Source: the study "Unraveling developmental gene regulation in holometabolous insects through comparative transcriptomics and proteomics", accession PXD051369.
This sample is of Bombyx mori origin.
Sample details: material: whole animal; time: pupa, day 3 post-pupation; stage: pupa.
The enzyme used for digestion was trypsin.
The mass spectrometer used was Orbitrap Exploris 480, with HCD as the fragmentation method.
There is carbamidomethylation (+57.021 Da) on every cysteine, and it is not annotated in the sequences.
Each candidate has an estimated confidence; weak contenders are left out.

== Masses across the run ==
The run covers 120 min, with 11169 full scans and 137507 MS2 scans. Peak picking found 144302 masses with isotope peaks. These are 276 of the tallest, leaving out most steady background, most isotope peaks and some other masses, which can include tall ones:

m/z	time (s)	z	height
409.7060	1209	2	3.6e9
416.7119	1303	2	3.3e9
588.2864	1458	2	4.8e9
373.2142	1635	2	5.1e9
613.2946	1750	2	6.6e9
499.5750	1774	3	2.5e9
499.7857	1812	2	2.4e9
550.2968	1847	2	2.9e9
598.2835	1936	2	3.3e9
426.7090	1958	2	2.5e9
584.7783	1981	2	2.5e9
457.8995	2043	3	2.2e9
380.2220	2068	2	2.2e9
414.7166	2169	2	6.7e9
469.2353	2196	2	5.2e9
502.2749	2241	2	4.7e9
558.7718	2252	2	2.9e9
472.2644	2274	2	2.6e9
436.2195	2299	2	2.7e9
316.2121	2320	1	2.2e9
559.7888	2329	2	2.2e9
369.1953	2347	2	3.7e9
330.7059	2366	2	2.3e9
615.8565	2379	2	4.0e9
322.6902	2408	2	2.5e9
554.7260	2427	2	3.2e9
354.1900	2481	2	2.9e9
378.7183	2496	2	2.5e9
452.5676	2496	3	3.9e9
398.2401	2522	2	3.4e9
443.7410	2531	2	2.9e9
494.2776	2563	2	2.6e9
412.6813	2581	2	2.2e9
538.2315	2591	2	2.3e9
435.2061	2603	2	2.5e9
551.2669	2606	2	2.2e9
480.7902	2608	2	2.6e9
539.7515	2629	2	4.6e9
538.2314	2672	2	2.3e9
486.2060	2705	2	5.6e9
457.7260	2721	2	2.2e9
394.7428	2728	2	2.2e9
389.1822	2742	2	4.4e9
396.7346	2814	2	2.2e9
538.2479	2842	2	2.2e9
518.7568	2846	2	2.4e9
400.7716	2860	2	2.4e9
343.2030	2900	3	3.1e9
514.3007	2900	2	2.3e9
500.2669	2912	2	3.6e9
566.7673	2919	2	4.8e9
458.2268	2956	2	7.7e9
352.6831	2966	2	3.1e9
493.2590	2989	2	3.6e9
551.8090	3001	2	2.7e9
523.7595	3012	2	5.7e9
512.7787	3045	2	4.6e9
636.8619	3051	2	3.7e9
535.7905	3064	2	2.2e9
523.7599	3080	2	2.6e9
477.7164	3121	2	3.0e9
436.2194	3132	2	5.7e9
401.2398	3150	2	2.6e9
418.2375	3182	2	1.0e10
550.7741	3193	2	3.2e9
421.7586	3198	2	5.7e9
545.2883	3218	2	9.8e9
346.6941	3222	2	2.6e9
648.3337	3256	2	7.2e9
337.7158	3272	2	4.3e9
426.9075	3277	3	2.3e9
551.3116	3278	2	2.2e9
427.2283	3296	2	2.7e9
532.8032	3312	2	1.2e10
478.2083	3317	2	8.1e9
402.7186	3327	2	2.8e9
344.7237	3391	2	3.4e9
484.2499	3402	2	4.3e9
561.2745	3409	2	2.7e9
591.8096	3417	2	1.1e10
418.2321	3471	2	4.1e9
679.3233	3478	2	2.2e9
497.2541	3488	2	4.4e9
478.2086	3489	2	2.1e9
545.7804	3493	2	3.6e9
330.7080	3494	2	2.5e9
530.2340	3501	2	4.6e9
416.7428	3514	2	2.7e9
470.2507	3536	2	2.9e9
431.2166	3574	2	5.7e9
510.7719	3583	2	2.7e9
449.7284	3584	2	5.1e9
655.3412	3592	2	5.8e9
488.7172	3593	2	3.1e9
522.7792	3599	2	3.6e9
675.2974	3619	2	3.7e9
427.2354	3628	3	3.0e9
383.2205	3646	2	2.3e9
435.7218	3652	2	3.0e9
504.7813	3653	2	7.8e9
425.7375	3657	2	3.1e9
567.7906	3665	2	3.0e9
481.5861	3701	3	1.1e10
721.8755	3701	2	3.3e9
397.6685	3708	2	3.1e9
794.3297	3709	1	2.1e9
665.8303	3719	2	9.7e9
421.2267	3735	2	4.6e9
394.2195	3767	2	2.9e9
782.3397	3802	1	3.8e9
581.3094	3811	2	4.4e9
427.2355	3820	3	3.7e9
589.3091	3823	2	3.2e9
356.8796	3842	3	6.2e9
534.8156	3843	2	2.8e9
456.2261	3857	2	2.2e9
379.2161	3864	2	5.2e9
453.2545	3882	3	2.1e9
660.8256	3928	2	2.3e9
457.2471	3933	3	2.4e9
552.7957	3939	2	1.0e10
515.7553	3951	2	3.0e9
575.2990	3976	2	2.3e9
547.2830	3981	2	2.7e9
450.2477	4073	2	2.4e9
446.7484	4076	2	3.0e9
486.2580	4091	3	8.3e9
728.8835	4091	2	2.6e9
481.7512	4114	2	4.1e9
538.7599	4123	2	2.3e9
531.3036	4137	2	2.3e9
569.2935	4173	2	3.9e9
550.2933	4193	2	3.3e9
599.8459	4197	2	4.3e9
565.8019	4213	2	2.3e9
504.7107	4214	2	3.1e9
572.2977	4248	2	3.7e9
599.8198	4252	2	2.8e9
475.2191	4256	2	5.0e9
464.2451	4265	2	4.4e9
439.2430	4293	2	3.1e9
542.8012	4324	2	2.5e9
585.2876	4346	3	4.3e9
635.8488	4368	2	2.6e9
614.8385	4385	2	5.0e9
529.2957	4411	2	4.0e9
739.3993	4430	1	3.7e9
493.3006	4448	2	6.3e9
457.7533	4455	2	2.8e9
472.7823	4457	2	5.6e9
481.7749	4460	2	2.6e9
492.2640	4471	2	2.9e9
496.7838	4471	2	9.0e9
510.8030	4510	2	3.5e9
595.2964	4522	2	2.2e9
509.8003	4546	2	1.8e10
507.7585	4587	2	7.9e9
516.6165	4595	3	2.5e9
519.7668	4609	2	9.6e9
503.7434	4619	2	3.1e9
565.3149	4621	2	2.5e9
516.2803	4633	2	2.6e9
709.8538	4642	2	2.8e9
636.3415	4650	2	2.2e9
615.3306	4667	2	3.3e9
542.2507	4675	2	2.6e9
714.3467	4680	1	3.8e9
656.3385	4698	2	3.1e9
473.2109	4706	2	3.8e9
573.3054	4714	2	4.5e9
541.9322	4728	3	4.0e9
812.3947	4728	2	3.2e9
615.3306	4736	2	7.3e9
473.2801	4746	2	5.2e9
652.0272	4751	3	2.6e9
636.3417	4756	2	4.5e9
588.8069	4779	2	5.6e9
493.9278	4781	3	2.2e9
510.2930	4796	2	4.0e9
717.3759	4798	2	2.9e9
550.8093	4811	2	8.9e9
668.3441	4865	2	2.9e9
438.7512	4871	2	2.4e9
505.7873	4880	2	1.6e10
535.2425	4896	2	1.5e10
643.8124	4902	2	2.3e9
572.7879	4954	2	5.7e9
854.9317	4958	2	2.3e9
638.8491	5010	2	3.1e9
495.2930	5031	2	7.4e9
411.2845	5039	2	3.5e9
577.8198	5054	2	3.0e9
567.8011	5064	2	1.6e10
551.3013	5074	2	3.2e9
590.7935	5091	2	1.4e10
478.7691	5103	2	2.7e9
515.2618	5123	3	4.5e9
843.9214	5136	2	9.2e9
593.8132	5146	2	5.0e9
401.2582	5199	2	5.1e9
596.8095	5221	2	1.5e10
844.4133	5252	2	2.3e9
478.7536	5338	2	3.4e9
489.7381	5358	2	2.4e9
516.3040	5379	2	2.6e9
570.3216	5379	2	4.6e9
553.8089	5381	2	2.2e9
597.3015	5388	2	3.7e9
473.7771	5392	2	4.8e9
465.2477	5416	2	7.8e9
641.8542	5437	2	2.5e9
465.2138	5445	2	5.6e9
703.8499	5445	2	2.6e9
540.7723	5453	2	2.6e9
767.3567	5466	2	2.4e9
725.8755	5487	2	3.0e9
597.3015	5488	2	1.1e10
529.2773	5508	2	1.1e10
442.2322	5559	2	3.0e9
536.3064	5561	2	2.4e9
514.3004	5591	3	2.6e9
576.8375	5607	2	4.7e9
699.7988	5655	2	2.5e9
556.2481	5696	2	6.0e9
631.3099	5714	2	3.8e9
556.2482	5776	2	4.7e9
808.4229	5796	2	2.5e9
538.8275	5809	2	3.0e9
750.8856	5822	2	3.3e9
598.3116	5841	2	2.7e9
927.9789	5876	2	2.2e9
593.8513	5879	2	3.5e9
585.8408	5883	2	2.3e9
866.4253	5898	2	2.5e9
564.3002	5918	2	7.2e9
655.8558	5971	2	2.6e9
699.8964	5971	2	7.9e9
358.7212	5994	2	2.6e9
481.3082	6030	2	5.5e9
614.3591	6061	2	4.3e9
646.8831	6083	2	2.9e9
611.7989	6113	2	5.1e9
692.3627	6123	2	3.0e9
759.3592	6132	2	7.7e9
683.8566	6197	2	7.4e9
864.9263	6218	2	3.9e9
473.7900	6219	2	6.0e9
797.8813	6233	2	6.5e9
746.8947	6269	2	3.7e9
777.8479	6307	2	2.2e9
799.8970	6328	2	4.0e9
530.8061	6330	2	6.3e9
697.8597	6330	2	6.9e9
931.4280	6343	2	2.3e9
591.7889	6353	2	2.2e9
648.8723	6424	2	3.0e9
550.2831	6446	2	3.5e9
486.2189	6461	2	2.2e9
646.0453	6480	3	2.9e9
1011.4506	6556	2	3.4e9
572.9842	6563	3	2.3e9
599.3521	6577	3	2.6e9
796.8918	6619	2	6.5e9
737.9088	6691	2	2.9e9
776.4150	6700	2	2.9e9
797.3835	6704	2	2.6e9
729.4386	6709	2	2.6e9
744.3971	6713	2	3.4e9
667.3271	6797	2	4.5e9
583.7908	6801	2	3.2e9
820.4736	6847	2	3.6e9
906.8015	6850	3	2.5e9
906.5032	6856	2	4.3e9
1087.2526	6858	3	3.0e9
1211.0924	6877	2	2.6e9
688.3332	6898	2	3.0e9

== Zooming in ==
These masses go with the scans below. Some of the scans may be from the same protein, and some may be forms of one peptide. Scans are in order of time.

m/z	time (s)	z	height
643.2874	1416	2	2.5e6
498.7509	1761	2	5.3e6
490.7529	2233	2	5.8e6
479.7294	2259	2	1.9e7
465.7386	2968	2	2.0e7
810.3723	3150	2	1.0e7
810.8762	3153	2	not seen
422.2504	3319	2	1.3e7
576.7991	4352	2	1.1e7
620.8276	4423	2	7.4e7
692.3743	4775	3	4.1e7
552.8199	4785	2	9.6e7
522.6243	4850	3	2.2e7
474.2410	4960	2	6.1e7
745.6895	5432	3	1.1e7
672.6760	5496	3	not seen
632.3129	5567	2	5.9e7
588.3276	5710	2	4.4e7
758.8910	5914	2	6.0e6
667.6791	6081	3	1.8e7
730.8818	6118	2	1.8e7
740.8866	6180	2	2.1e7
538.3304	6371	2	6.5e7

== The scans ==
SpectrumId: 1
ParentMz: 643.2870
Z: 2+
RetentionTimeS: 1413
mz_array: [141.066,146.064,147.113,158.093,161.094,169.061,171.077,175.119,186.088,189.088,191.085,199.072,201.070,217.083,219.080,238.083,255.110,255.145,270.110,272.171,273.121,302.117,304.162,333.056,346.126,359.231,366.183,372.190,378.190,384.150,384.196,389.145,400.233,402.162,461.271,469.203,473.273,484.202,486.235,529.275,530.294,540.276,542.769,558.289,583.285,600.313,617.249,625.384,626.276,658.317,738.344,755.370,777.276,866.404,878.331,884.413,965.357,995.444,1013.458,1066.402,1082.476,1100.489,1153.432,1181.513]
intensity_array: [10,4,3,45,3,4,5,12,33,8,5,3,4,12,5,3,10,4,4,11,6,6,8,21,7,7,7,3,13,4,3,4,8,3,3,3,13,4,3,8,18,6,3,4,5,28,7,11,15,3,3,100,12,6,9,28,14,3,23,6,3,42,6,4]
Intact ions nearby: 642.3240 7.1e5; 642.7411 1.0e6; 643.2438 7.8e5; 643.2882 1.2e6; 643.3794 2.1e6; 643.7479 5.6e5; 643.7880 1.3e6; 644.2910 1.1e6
Ion assignments: y1 at 175.119, y2 at 272.171, y3 at 400.233, y4 at 529.275, y5 at 658.317, y6 at 755.370, y6 2+ at 378.190, y7 at 884.413, y8 at 1013.458, y9 at 1100.489, b2 at 186.088, b3 at 273.121, b4 at 402.162, y2-NH3 at 255.145, y6-NH3 at 738.344, y7-H2O at 866.404, y8-H2O at 995.444, y9-H2O at 1082.476, b2-NH3 at 169.061, b3-H2O at 255.110, b4-H2O at 384.150, a2 at 158.093, internal SE-CO at 189.088, internal SE-H2O at 199.072, internal SE at 217.083, internal SEE at 346.126, internal PEEQ at 484.202
Suggested sequence: NASEEPEEQPR
Conf.: 99%
Next best: nothing close
Source protein: PPM-type phosphatase domain-containing protein (A0A8R2LXC6)

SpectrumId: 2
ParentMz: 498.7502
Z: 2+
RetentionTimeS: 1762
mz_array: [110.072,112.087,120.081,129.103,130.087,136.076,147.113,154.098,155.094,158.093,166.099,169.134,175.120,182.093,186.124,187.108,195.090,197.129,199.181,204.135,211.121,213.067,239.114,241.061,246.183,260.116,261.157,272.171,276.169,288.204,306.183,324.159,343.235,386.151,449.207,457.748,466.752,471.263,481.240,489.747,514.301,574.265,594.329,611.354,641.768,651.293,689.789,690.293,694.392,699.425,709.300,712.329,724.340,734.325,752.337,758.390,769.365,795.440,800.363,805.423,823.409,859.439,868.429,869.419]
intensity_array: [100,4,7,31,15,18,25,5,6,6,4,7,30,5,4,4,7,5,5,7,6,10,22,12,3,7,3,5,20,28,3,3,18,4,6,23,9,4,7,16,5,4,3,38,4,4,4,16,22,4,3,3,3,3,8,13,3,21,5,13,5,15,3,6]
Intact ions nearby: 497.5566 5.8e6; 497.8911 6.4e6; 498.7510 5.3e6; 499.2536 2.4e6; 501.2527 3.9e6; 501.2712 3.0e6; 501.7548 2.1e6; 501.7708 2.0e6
Ion assignments: y1 at 175.120, y2 at 288.204, y4 at 514.301, y5 at 611.354, y5 2+ at 306.183, y6 at 758.390, y7 at 859.439, b2 at 239.114, b3 at 386.151, b6 at 709.300, y1-NH3 at 158.093, y5-NH3 at 594.329, y6-CH4SO at 694.392, y7-CH4SO at 795.440, a2 at 211.121, p-CH4SO 2+ at 466.752, p-H2O 2+ at 489.747, internal PPE at 324.159, immonium H at 110.072, immonium R-NH3 at 112.087
Suggested sequence: HTM(+15.99)PPEIR
Conf.: 99%
Next best: nothing close
Source protein: PPM-type phosphatase domain-containing protein (A0A8R2LXC6)

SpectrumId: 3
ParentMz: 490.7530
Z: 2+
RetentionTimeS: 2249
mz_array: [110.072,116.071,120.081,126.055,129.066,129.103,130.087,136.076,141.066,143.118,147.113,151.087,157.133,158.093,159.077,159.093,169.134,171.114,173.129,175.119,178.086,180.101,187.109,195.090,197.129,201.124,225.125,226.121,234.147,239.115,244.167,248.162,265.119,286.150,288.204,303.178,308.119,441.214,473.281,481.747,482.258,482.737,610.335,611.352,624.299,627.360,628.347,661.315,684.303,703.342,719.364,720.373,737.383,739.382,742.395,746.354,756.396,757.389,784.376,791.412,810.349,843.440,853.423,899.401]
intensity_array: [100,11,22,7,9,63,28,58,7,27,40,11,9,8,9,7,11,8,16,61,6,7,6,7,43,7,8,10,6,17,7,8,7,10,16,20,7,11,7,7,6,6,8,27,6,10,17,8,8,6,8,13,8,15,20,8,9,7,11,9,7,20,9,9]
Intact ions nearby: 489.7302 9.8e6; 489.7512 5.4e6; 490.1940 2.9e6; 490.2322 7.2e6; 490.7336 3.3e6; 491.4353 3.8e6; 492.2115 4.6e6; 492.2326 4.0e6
Against scan 2, the neutral mass is about 15.99 Da lighter. Recurring here: scan 2's b2, y1, y2 and y5. Shifted by that mass: scan 2's y6 to 742.395, y7 to 843.440.
Ion assignments: y1 at 175.119, y2 at 288.204, y5 at 611.352, y6 at 742.395, y7 at 843.440, b2 at 239.115, y1-NH3 at 158.093, p-H2O 2+ at 481.747, immonium H at 110.072
Suggested sequence: HTMPPEIR
Conf.: 98%
Next best: nothing close
Source protein: PPM-type phosphatase domain-containing protein (A0A8R2LXC6)

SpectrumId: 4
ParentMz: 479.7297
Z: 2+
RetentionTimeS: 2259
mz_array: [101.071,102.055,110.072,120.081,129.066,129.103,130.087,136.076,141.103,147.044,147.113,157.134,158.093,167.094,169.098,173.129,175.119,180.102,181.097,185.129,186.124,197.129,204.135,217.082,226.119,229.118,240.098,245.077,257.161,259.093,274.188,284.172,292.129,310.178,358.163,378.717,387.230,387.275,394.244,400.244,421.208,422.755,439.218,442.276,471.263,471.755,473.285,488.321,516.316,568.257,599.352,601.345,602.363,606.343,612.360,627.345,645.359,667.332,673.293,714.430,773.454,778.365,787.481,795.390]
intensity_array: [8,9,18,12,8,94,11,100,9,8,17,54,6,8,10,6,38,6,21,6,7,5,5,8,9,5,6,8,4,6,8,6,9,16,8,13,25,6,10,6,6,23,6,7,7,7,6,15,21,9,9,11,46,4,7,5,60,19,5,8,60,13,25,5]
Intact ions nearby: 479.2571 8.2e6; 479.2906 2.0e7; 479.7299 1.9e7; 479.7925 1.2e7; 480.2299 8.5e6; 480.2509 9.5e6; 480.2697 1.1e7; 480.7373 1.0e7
Ion assignments: y1 at 147.113, y2 at 310.178, y3 at 439.218, y4 at 568.257, y5 at 667.332, y6 at 795.390, b2 at 292.129, y1-H2O at 129.103, y1-NH3 at 130.087, y3-H2O at 421.208, y6-NH3 at 778.365, internal VEE at 358.163, immonium Q at 101.071, immonium E at 102.055, immonium Y at 136.076
Suggested sequence: YQVEEYK
Conf.: 99%
Next best: nothing close
Source protein: PPM-type phosphatase domain-containing protein (A0A8R2LXC6)

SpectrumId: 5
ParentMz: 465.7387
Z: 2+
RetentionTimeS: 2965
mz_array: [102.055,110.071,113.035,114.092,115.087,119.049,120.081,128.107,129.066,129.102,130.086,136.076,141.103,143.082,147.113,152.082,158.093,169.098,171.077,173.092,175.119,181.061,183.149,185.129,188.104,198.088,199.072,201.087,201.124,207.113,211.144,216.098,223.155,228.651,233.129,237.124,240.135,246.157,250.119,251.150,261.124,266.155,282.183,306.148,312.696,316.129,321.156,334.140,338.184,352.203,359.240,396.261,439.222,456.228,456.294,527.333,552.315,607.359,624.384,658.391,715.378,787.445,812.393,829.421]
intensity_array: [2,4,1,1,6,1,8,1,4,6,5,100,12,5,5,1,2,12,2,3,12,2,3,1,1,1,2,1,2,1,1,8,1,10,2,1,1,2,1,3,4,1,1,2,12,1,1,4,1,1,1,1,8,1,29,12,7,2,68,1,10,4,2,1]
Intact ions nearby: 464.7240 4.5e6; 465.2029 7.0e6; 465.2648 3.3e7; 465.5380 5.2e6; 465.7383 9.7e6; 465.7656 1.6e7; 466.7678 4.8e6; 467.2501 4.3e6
Ion assignments: y1 at 175.119, y2 at 338.184, y4 at 552.315, y5 at 715.378, y6 at 829.421, b2 at 216.098, y1-NH3 at 158.093, y2-NH3 at 321.156, y6-NH3 at 812.393, b2-H2O at 198.088, b2-NH3 at 199.072, a2 at 188.104, immonium Y at 136.076
Suggested sequence: TNYLTYR
Conf.: 99%
Next best: nothing close
Source protein: UDP-glucuronosyltransferase (UGT44A1, G9LPV9)

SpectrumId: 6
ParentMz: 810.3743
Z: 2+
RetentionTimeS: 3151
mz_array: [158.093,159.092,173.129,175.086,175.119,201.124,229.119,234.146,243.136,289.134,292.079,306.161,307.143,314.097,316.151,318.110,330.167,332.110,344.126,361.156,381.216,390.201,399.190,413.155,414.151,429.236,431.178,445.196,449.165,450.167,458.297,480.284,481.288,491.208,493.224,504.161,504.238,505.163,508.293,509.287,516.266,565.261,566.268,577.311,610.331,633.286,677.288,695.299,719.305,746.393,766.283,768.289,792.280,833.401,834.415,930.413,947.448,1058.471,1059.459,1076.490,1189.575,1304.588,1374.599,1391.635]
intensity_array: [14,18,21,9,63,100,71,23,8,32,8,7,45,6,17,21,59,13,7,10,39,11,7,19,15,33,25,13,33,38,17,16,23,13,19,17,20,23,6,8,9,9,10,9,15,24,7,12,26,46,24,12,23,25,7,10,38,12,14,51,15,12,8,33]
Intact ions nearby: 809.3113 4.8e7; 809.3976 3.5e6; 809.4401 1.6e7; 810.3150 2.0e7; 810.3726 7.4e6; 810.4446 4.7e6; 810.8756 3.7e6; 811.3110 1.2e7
Ion assignments: y3 at 390.201, y4 at 504.238, y5 at 633.286, y7 at 833.401, y8 at 947.448, y9 at 1076.490, y10 at 1189.575, y12 at 1391.635, b2 at 229.119, b3 at 316.151, b4 at 431.178, y8-NH3 at 930.413, y9-H2O at 1058.471, y9-NH3 at 1059.459, y12-NH3 at 1374.599, a2 at 201.124, internal ESD-H2O at 314.097, internal SLE at 330.167, internal ESD at 332.110, internal ESDI at 445.196
Suggested sequence: VESDIENSLENNEK
Conf.: 99%
Next best: nothing close
Source protein: PPM-type phosphatase domain-containing protein (A0A8R2LXC6)

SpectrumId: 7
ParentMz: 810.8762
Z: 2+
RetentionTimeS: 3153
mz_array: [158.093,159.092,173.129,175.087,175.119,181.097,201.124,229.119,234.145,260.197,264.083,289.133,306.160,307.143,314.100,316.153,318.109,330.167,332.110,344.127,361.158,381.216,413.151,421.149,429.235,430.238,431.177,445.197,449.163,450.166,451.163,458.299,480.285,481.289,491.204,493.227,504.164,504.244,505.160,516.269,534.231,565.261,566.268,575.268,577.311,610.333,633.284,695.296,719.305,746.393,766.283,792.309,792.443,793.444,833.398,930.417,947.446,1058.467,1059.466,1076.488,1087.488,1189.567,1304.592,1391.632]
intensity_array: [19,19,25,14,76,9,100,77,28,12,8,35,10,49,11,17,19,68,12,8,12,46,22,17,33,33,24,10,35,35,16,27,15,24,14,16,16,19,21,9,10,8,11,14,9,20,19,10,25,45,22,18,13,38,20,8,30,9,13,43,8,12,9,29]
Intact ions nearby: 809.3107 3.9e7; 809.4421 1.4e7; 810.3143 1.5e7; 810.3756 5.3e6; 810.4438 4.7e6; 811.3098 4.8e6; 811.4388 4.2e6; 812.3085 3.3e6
Ion assignments: y4 at 504.244, y5 at 633.284, y7 at 833.398, y8 at 947.446, y9 at 1076.488, y10 at 1189.567, y11 at 1304.592, y12 at 1391.632, b2 at 229.119, b3 at 316.153, b4 at 431.177, y8-NH3 at 930.417, y9-H2O at 1058.467, y9-NH3 at 1059.466, a2 at 201.124, internal ESD-H2O at 314.100, internal SLE at 330.167, internal ESD at 332.110, internal ESDI at 445.197
Suggested sequence: VESDIENSLENNEK via the M+1 peak
Conf.: 99%
Next best: nothing close
Source protein: PPM-type phosphatase domain-containing protein (A0A8R2LXC6)

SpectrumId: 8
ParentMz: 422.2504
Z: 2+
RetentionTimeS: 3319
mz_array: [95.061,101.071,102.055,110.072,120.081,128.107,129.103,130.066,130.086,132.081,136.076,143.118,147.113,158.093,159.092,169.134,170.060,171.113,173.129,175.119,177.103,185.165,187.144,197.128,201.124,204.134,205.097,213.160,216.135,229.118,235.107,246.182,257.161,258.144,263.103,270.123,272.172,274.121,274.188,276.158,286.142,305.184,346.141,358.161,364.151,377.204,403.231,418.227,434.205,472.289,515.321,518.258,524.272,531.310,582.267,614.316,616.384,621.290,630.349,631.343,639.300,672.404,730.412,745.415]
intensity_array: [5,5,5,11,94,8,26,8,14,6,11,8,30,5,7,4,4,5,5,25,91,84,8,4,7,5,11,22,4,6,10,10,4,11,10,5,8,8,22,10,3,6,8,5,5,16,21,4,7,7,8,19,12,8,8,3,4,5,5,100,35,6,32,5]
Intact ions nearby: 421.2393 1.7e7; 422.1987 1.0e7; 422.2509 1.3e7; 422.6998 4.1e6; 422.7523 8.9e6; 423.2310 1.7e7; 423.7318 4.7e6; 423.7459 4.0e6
Ion assignments: y1 at 175.119, y2 at 274.188, y3 at 403.231, y4 at 518.258, y5 at 631.343, y6 at 730.412, b2 at 213.160, y1-NH3 at 158.093, y2-NH3 at 257.161, y5-NH3 at 614.316, a2 at 185.165, internal LDE at 358.161, immonium E at 102.055
Suggested sequence: IVLDEVR
Conf.: 98%
Next best: nothing close
Source protein: PPM-type phosphatase domain-containing protein (A0A8R2LXC6)

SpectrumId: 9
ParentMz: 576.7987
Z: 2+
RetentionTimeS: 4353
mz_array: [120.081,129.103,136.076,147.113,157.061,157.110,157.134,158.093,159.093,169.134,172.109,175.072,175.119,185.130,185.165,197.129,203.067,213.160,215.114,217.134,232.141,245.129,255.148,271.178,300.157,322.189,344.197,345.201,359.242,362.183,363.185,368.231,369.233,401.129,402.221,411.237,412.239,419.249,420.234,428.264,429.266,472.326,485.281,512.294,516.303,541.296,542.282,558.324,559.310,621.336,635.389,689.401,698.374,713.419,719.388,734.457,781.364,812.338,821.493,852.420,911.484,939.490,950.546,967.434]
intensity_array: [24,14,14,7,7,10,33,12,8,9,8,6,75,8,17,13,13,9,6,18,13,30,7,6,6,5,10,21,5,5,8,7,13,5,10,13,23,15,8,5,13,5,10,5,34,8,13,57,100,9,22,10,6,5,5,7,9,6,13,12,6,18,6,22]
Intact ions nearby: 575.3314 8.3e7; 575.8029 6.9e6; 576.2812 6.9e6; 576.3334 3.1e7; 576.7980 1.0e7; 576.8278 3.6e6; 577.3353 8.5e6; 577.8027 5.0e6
Ion assignments: y1 at 175.119, y3 at 359.242, y4 at 472.326, y5 at 635.389, y6 at 734.457, y7 at 821.493, y8 at 950.546, b2 at 203.067, y1-H2O at 157.110, y1-NH3 at 158.093, y2-NH3 at 271.178, b4-H2O at 401.129, a2 at 175.072, immonium Y at 136.076
Suggested sequence: SDESVYIALR
Conf.: 99%
Next best: nothing close
Source protein: PPM-type phosphatase domain-containing protein (A0A8R2LXC6)
Apparently also in the isolation window: AIDACGLEFR, charge 2, m/z 576.28; its peaks: b2 at 185.130, b3 at 300.157, y2 at 322.189, y5 at 621.336, y6 at 781.364, y8 at 967.434

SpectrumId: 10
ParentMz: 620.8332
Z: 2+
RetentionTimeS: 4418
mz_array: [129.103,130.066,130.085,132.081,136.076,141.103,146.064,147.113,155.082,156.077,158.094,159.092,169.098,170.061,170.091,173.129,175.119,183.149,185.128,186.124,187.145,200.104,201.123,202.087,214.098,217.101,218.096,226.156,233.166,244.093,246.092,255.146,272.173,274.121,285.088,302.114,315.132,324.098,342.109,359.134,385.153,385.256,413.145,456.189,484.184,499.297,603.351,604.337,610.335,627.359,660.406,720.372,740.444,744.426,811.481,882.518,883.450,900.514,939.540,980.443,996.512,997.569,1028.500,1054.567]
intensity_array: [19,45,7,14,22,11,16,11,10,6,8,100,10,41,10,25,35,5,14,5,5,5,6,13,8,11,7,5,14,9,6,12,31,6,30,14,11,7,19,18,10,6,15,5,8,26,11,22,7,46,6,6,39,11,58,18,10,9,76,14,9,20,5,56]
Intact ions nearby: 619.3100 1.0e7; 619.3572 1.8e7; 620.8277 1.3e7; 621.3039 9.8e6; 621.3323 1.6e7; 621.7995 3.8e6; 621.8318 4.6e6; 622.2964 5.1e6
Ion assignments: y1 at 175.119, y2 at 272.173, y3 at 385.256, y4 at 499.297, y5 at 627.359, y6 at 740.444, y7 at 811.481, y8 at 882.518, y9 at 939.540, y10 at 1054.567, b2 at 302.114, b3 at 359.134, y1-NH3 at 158.094, y2-NH3 at 255.146, y5-NH3 at 610.335, a2 at 274.121, internal AI at 185.128, internal GAA at 200.104, internal DGA at 244.093, internal DGAA at 315.132, immonium W at 159.092
Suggested sequence: WDGAAIQNLPR
Conf.: 90%
Next best: nothing close
Source protein: UDP-glucuronosyltransferase (UGT44A1, G9LPV9)

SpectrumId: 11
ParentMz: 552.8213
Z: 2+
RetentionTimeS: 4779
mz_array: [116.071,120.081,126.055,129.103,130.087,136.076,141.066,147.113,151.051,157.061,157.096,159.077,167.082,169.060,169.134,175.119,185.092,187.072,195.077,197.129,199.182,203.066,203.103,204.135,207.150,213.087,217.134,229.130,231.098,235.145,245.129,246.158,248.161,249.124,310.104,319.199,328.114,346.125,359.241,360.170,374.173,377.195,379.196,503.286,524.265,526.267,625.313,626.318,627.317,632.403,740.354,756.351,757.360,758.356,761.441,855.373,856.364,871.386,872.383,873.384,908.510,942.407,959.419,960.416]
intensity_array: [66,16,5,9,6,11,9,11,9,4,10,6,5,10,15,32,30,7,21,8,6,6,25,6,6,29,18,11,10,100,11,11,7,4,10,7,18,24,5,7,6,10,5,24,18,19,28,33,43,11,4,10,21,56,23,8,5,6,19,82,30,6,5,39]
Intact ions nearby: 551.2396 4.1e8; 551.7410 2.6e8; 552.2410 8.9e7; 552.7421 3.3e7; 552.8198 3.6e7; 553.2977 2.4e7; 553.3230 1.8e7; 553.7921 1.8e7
Ion assignments: y1 at 147.113, y2 at 248.161, y3 at 319.199, y6 at 632.403, y7 at 761.441, y8 at 908.510, y9 2+ at 503.286, b2 at 197.129, y1-H2O at 129.103, y1-NH3 at 130.087, a2 at 169.134, immonium F at 120.081
Suggested sequence: VPFETLVATK
Conf.: 90%
Next best: nothing close
Source protein: UDP-glucuronosyltransferase (UGT44A1, G9LPV9)

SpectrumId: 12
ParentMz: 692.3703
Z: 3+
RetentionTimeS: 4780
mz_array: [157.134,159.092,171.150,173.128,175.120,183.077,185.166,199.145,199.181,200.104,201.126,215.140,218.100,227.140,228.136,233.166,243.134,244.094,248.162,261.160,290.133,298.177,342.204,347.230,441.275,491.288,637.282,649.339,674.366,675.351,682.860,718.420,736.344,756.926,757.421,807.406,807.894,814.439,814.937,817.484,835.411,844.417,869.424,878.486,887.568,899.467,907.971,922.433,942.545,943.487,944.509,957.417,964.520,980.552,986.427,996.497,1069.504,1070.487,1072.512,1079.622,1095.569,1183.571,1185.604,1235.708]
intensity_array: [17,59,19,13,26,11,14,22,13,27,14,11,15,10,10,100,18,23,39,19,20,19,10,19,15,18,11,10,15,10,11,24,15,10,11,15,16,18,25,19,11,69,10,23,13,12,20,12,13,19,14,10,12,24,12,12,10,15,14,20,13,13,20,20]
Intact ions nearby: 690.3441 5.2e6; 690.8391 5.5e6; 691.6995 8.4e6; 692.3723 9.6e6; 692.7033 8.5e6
Ion assignments: y3 at 347.230, y5 at 491.288, y7 at 718.420, y8 at 817.484, y9 at 980.552, y10 at 1079.622, y12 at 1235.708, y17 2+ at 907.971, y18 2+ at 964.520, b2 at 261.160, b9 at 996.497, b10 at 1095.569, y17-NH3 2+ at 899.467, a2 at 233.166
Suggested sequence: FINEAQHGVVYVNLGSTVK
Conf.: 99%
Next best: nothing close
Source protein: UDP-glucuronosyltransferase (UGT44A1, G9LPV9)

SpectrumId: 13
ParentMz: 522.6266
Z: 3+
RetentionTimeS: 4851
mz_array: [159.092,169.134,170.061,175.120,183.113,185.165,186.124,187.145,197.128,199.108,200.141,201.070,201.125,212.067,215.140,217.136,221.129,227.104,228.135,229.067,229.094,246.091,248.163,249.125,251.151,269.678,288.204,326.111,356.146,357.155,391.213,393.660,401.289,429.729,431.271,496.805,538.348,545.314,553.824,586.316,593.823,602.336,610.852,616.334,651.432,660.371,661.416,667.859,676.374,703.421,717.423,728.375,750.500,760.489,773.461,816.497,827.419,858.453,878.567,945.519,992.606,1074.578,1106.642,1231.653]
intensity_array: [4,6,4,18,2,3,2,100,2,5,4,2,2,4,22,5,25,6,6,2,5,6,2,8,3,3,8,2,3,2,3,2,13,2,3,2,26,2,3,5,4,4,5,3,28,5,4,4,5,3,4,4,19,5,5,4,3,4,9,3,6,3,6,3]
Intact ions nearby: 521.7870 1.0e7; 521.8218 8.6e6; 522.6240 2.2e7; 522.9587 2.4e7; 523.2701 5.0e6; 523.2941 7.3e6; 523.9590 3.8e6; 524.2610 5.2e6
Ion assignments: y1 at 175.120, y2 at 288.204, y3 at 401.289, y4 at 538.348, y4 2+ at 269.678, y5 at 651.432, y6 at 750.500, y7 at 878.567, y8 at 992.606, y8 2+ at 496.805, y9 at 1106.642, y9 2+ at 553.824, y10 2+ at 610.852, y11 2+ at 676.374, b2 at 215.140, y7-NH3 2+ at 431.271, y9-NH3 2+ at 545.314, y10-NH3 2+ at 602.336, y11-NH3 2+ at 667.859, b2-H2O at 197.128, a2 at 187.145, internal QV-CO at 200.141, internal QV at 228.135, internal NN at 229.094, internal MN at 246.091, internal LH at 251.151, internal NNQ at 357.155
Suggested sequence: TLMNNNQVLHLIR
Conf.: 99%
Next best: nothing close
Source protein: UDP-glucuronosyltransferase (UGT44A1, G9LPV9)

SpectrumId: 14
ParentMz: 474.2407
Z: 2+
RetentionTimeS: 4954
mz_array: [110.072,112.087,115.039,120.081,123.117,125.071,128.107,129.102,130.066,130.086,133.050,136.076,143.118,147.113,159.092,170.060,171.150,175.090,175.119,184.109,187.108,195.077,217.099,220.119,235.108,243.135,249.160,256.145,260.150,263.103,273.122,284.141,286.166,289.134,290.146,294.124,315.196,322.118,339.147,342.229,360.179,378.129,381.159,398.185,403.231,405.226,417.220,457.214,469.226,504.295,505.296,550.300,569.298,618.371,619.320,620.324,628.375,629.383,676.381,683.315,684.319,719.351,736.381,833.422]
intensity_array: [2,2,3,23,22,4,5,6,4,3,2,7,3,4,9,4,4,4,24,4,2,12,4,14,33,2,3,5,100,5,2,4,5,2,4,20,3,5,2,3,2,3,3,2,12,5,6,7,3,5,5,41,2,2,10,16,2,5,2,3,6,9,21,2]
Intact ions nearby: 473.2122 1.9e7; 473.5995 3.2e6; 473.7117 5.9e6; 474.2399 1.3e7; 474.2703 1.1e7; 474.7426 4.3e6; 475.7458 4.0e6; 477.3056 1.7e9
Ion assignments: y1 at 175.119, y2 at 290.146, y3 at 403.231, y4 at 550.300, y5 at 736.381, y6 2+ at 417.220, b3 at 398.185, y2-NH3 at 273.122, y5-NH3 at 719.351, y5-NH3 2+ at 360.179, b2-NH3 at 195.077, b3-NH3 at 381.159, a2 at 184.109, immonium R-NH3 at 112.087, immonium F at 120.081, immonium W at 159.092
Suggested sequence: NPWFLDR
Conf.: 99%
Next best: nothing close
Source protein: UDP-glucuronosyltransferase (UGT44A1, G9LPV9)

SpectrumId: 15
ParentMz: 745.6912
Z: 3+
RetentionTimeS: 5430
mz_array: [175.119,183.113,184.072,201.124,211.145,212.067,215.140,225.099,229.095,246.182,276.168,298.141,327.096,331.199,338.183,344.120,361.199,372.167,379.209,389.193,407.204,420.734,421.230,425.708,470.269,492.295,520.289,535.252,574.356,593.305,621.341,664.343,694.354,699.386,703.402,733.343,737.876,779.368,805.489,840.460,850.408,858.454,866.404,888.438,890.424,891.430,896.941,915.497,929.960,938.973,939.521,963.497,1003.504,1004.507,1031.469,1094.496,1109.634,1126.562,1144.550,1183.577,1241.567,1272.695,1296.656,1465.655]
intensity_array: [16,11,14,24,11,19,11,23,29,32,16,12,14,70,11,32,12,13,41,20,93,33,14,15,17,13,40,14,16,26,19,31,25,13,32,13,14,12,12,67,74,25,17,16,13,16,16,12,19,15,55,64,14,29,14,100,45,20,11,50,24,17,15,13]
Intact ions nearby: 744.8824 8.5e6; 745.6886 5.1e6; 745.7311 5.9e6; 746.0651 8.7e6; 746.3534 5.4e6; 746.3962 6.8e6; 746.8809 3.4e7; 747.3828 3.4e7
Ion assignments: y1 at 175.119, y2 at 338.183, y5 at 593.305, y6 at 664.343, y7 at 779.368, y8 at 866.404, y10 at 1094.496, y11 at 1241.567, y13 at 1465.655, y16 2+ at 896.941, b2 at 229.095, b3 at 344.120, y3-H2O at 407.204, b2-NH3 at 212.067, b3-NH3 at 327.096, internal SHF at 372.167
Suggested sequence: NNDVTLISHFPMSDAPASYR
Conf.: 99%
Next best: nothing close
Source protein: UDP-glucuronosyltransferase (UGT44A1, G9LPV9)

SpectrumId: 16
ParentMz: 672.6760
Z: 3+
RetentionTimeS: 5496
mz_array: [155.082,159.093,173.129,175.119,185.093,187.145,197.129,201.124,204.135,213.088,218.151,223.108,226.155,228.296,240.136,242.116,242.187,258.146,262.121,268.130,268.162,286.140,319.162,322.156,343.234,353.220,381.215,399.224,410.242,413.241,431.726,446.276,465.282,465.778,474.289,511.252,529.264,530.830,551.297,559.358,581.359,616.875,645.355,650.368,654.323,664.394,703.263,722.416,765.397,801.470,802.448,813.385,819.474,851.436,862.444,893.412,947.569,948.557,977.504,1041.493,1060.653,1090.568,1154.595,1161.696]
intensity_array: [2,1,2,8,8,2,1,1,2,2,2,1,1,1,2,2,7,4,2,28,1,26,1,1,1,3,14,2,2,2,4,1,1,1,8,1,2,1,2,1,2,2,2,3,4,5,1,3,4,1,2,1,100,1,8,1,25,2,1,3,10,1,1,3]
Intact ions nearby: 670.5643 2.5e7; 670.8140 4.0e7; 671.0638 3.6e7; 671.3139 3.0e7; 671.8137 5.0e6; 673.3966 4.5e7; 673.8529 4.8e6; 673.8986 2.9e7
Ion assignments: y1 at 175.119, y4 at 551.297, y5 at 650.368, y6 at 765.397, y7 at 862.444, y7 2+ at 431.726, y9 at 1090.568, b2 at 226.155, b7 at 813.385, b9 at 1041.493, b10 at 1154.595, b9-CH4SO at 977.504
Suggested sequence: KPLPM(+15.99)DDIDLPDVTQFR
Conf.: 90%
Next best: nothing close
Source protein: PPM-type phosphatase domain-containing protein (A0A8R2LXC6)

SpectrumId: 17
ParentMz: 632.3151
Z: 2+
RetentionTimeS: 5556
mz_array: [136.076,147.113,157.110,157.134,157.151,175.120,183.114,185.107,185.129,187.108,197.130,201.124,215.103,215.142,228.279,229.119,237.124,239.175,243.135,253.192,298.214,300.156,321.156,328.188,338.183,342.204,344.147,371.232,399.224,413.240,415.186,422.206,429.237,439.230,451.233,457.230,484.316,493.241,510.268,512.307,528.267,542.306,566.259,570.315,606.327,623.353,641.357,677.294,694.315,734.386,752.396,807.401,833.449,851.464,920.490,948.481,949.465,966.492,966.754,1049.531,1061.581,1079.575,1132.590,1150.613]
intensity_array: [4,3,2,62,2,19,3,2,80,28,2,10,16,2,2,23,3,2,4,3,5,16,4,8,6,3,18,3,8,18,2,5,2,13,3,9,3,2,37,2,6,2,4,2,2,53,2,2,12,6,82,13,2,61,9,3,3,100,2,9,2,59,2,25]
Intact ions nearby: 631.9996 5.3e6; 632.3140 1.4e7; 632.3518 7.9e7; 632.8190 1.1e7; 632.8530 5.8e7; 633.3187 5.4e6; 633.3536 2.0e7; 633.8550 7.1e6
Ion assignments: y1 at 175.120, y3 at 451.233, y4 at 566.259, y5 at 694.315, y6 at 807.401, y7 at 920.490, y8 at 1049.531, b2 at 215.103, b3 at 344.147, b4 at 457.230, b5 at 570.315, y1-H2O at 157.110, y5-NH3 at 677.294, a2 at 187.108, a4 at 429.237
Suggested sequence: DVELIQDFER
Conf.: 98%
Next best: nothing close
Source protein: PPM-type phosphatase domain-containing protein (A0A8R2LXC6)

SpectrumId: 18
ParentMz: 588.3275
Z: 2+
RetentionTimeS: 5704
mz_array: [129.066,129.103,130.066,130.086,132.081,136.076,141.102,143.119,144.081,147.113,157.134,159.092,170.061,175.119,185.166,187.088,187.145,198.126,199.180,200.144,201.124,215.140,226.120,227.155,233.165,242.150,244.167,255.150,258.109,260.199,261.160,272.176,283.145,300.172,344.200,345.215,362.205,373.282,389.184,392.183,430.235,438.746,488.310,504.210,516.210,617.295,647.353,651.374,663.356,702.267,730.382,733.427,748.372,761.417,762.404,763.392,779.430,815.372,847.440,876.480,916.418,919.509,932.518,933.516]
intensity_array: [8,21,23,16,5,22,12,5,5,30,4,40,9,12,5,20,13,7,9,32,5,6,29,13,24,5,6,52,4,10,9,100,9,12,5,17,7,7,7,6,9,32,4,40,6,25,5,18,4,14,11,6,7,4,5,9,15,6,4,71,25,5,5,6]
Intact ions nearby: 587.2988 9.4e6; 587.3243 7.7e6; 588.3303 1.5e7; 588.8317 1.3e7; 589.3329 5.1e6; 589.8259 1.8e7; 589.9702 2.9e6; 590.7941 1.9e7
Ion assignments: y1 at 147.113, y2 at 260.199, y3 at 373.282, y4 at 488.310, y5 at 651.374, y6 at 779.430, y7 at 876.480, y7 2+ at 438.746, b2 at 300.172, y1-H2O at 129.103, y1-NH3 at 130.086, y6-H2O at 761.417, y6-NH3 at 762.404, y7-NH3 2+ at 430.235, a2 at 272.176, internal PQ-CO at 198.126, internal PQ at 226.120, internal PQY at 389.184, internal YDI at 392.183, internal PQYD at 504.210, internal PQYDI at 617.295, internal PQYDIL at 730.382, immonium Y at 136.076, immonium W at 159.092
Suggested sequence: WLPQYDILK
Conf.: 99%
Next best: nothing close
Source protein: UDP-glucuronosyltransferase (UGT44A1, G9LPV9)

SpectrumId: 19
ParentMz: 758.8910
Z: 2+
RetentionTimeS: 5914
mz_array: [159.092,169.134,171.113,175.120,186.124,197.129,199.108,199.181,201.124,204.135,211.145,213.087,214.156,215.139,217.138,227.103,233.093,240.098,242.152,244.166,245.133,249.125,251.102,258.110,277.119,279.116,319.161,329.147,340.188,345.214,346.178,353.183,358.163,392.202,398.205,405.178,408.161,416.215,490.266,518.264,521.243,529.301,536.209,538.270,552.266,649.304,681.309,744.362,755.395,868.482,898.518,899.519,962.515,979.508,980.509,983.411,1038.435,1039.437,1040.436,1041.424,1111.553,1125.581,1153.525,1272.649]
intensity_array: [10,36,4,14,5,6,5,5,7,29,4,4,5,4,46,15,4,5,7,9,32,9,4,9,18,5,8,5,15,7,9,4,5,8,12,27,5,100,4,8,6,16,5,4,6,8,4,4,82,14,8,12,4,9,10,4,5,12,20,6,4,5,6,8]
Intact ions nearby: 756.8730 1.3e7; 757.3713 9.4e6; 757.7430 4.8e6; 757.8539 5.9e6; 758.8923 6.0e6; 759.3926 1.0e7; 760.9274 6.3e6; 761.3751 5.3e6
Ion assignments: y2 at 204.135, y3 at 319.161, y4 at 416.215, y5 at 529.301, y7 at 755.395, y8 at 868.482, y10 at 1125.581, y11 at 1272.649, b2 at 245.133, b3 at 392.202, b4 at 521.243, b5 at 649.304, y2-H2O at 186.124, y4-H2O at 398.205, y9-NH3 at 979.508, a2 at 217.138, internal PE-CO at 199.108, internal IP at 211.145, internal PD at 213.087, internal QI-CO at 214.156, internal PE at 227.103, internal EQ-H2O at 240.098, internal QI at 242.152, internal FE-CO at 249.125, internal EQ at 258.110, internal FE at 277.119, internal MF at 279.116, internal IPE at 340.188, internal FEQ at 405.178, internal MFE at 408.161, internal FEQI at 518.264, internal PEIPD at 552.266, y9-NH3 isotope at 980.509
Suggested sequence: LMFEQIPEIPDGK
Conf.: 99%
Next best: nothing close
Source protein: PPM-type phosphatase domain-containing protein (A0A8R2LXC6)

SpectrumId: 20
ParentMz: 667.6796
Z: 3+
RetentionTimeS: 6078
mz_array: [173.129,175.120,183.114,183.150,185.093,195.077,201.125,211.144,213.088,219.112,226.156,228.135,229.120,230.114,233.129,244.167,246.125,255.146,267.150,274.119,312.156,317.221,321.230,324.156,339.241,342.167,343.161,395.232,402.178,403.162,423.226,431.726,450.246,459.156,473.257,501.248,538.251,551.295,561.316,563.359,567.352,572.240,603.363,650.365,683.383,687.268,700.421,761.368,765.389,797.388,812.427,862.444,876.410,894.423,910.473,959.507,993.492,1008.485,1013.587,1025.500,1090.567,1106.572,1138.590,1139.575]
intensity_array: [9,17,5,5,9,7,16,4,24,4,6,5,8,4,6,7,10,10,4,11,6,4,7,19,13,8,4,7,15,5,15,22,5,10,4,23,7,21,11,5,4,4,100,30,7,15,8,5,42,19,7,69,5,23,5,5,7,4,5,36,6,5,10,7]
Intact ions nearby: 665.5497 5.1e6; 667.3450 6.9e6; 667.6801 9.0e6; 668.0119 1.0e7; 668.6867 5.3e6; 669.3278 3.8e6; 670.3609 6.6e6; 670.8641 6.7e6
Ion assignments: y1 at 175.120, y3 at 450.246, y4 at 551.295, y5 at 650.365, y6 at 765.389, y7 at 862.444, y7 2+ at 431.726, y9 at 1090.567, b2 at 226.156, b3 at 339.241, b7 at 797.388, b8 at 910.473, b9 at 1025.500, b10 at 1138.590, b3-H2O at 321.230, internal PDV at 312.156, internal PMDD at 459.156, internal PMDDI at 572.240, internal PMDDID at 687.268
Suggested sequence: KPLPMDDIDLPDVTQFR via the M+1 peak
Conf.: 99%
Next best: nothing close
Source protein: PPM-type phosphatase domain-containing protein (A0A8R2LXC6)

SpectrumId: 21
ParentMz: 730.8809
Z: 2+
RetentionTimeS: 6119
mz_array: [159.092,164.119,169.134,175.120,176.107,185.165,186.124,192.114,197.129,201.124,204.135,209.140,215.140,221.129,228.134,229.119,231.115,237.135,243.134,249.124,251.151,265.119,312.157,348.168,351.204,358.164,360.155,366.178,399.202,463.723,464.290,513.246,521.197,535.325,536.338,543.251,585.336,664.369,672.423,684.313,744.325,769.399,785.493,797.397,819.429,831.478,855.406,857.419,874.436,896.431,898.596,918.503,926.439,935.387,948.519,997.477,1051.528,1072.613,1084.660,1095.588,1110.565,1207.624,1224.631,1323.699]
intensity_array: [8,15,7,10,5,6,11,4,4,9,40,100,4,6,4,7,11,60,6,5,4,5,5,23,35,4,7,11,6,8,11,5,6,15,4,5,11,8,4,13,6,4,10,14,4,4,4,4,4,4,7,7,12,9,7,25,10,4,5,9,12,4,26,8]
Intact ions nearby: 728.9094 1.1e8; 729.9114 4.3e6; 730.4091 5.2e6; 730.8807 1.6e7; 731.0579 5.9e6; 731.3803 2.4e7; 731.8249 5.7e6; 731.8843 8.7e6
Ion assignments: y2 at 204.135, y3 at 351.204, y4 at 464.290, y5 at 535.325, y6 at 664.369, y9 at 948.519, y10 at 1095.588, y11 at 1224.631, y12 at 1323.699, b2 at 237.135, b3 at 366.178, b4 at 513.246, b6 at 684.313, b7 at 797.397, b7 2+ at 399.202, b8 at 926.439, b8 2+ at 463.723, b9 at 997.477, b10 at 1110.565, y2-H2O at 186.124, b3-H2O at 348.168, a2 at 209.140, a7 at 769.399, internal VE-CO at 201.124, internal LE-CO at 215.140, internal NL at 228.134, internal VE at 229.119, internal LE at 243.134
Suggested sequence: HVEFGNLEALFGK
Conf.: 99%
Next best: nothing close
Source protein: PPM-type phosphatase domain-containing protein (A0A8R2LXC6)

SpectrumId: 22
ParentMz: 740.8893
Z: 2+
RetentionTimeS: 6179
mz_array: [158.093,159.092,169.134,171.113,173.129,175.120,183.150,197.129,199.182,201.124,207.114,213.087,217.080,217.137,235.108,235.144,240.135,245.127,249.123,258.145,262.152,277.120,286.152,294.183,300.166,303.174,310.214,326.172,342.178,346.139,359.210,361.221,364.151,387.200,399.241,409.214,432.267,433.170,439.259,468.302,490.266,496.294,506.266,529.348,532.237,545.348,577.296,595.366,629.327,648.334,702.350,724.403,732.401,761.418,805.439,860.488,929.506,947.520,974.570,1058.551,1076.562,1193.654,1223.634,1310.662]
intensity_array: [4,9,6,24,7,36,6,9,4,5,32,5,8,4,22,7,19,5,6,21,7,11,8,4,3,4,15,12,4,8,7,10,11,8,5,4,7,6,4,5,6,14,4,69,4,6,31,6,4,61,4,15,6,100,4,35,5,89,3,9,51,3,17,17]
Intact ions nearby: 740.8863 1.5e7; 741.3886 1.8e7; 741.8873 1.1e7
Ion assignments: y1 at 175.120, y2 at 262.152, y3 at 361.221, y4 at 490.266, y5 at 577.296, y6 at 648.334, y7 at 761.418, y8 at 860.488, y9 at 947.520, y10 at 1076.562, y11 at 1223.634, y12 at 1310.662, b2 at 171.113, b3 at 258.145, y1-NH3 at 158.093, y2-NH3 at 245.127, y9-H2O at 929.506, y10-H2O at 1058.551, b3-H2O at 240.135, b4-H2O at 387.200, b7-H2O at 702.350, internal LS-CO at 173.129, internal LS at 201.124, internal SF-CO at 207.114, internal SF at 235.108, internal FE-CO at 249.123, internal FE at 277.120, internal SFE-H2O at 346.139, internal SFE at 364.151
Suggested sequence: GLSFESVIASEVSR
Conf.: 99%
Next best: nothing close
Source protein: UDP-glucuronosyltransferase (UGT44A1, G9LPV9)

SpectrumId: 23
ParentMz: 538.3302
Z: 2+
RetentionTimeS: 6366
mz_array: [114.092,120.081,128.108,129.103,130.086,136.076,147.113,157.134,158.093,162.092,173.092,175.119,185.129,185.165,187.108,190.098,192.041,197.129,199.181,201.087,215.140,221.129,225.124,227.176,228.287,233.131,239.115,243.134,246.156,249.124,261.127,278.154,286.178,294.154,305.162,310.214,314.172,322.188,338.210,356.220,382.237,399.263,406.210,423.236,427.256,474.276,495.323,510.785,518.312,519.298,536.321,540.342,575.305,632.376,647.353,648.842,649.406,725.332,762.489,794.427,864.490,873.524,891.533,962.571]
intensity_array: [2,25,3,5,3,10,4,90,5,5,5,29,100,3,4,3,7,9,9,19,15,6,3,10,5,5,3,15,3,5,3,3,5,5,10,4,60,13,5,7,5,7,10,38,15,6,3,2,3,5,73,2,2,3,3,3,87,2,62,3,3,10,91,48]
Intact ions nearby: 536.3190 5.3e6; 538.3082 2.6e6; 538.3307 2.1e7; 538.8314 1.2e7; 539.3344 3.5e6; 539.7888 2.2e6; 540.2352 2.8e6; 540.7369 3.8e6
Ion assignments: y1 at 175.119, y2 at 322.188, y3 at 423.236, y4 at 536.321, y5 at 649.406, y6 at 762.489, y7 at 891.533, y8 at 962.571, b2 at 185.129, b3 at 314.172, b4 at 427.256, b5 at 540.342, y1-NH3 at 158.093, y2-NH3 at 305.162, y3-NH3 at 406.210, y4-H2O at 518.312, y4-NH3 at 519.298, y5-NH3 at 632.376, y7-H2O at 873.524, a2 at 157.134, a3 at 286.178, a4 at 399.263, internal AE-CO at 173.092, internal LT-H2O at 197.129, internal LL-CO at 199.181, internal AE at 201.087, internal LT at 215.140, internal TF-CO at 221.129, internal EL-H2O at 225.124, internal LL at 227.176, internal EL at 243.134, internal TF at 249.124, internal ELL-H2O at 338.210, internal ELL at 356.220, immonium F at 120.081
Suggested sequence: LAELLLTFR
Conf.: 99%
Next best: nothing close
Source protein: UDP-glucuronosyltransferase (UGT44A1, G9LPV9)

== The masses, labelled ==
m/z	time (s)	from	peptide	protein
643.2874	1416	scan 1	NASEEPEEQPR	PPM-type phosphatase domain-containing protein (A0A8R2LXC6)
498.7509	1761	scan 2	HTM(+15.99)PPEIR	PPM-type phosphatase domain-containing protein (A0A8R2LXC6)
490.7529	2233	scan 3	HTMPPEIR	PPM-type phosphatase domain-containing protein (A0A8R2LXC6)
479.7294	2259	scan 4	YQVEEYK	PPM-type phosphatase domain-containing protein (A0A8R2LXC6)
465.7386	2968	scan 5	TNYLTYR	UGT44A1
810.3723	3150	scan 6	VESDIENSLENNEK	PPM-type phosphatase domain-containing protein (A0A8R2LXC6)
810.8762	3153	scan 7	VESDIENSLENNEK via the M+1 peak	PPM-type phosphatase domain-containing protein (A0A8R2LXC6)
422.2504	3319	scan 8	IVLDEVR	PPM-type phosphatase domain-containing protein (A0A8R2LXC6)
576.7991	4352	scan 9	SDESVYIALR	PPM-type phosphatase domain-containing protein (A0A8R2LXC6)
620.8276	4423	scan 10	WDGAAIQNLPR	UGT44A1
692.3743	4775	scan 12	FINEAQHGVVYVNLGSTVK	UGT44A1
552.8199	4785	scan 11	VPFETLVATK	UGT44A1
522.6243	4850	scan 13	TLMNNNQVLHLIR	UGT44A1
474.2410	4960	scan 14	NPWFLDR	UGT44A1
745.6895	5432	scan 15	NNDVTLISHFPMSDAPASYR	UGT44A1
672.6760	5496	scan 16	KPLPM(+15.99)DDIDLPDVTQFR	PPM-type phosphatase domain-containing protein (A0A8R2LXC6)
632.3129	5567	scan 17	DVELIQDFER	PPM-type phosphatase domain-containing protein (A0A8R2LXC6)
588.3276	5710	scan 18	WLPQYDILK	UGT44A1
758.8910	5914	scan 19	LMFEQIPEIPDGK	PPM-type phosphatase domain-containing protein (A0A8R2LXC6)
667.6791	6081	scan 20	KPLPMDDIDLPDVTQFR via the M+1 peak	PPM-type phosphatase domain-containing protein (A0A8R2LXC6)
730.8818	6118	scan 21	HVEFGNLEALFGK	PPM-type phosphatase domain-containing protein (A0A8R2LXC6)
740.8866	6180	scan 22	GLSFESVIASEVSR	UGT44A1
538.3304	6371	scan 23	LAELLLTFR	UGT44A1

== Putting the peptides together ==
- Scans 1, 2, 3, 4, 6, 7, 8, 9, 16, 17, 19, 20 and 21: 10 peptides of PPM-type phosphatase domain-containing protein (A0A8R2LXC6). These scans cover residues 70-76, 90-99, 153-165, 529-539, 586-602, 663-672, 854-866, 960-966, 968-981 and 1052-1059 of its 1915 residues.
- Scans 5, 10, 11, 12, 13, 14, 15, 18, 22 and 23: 10 peptides of UDP-glucuronosyltransferase (UGT44A1, G9LPV9). These scans cover residues 32-38, 48-67, 79-102, 110-122, 186-192, 278-296, 305-313, 323-333 and 340-348 of its 525 residues.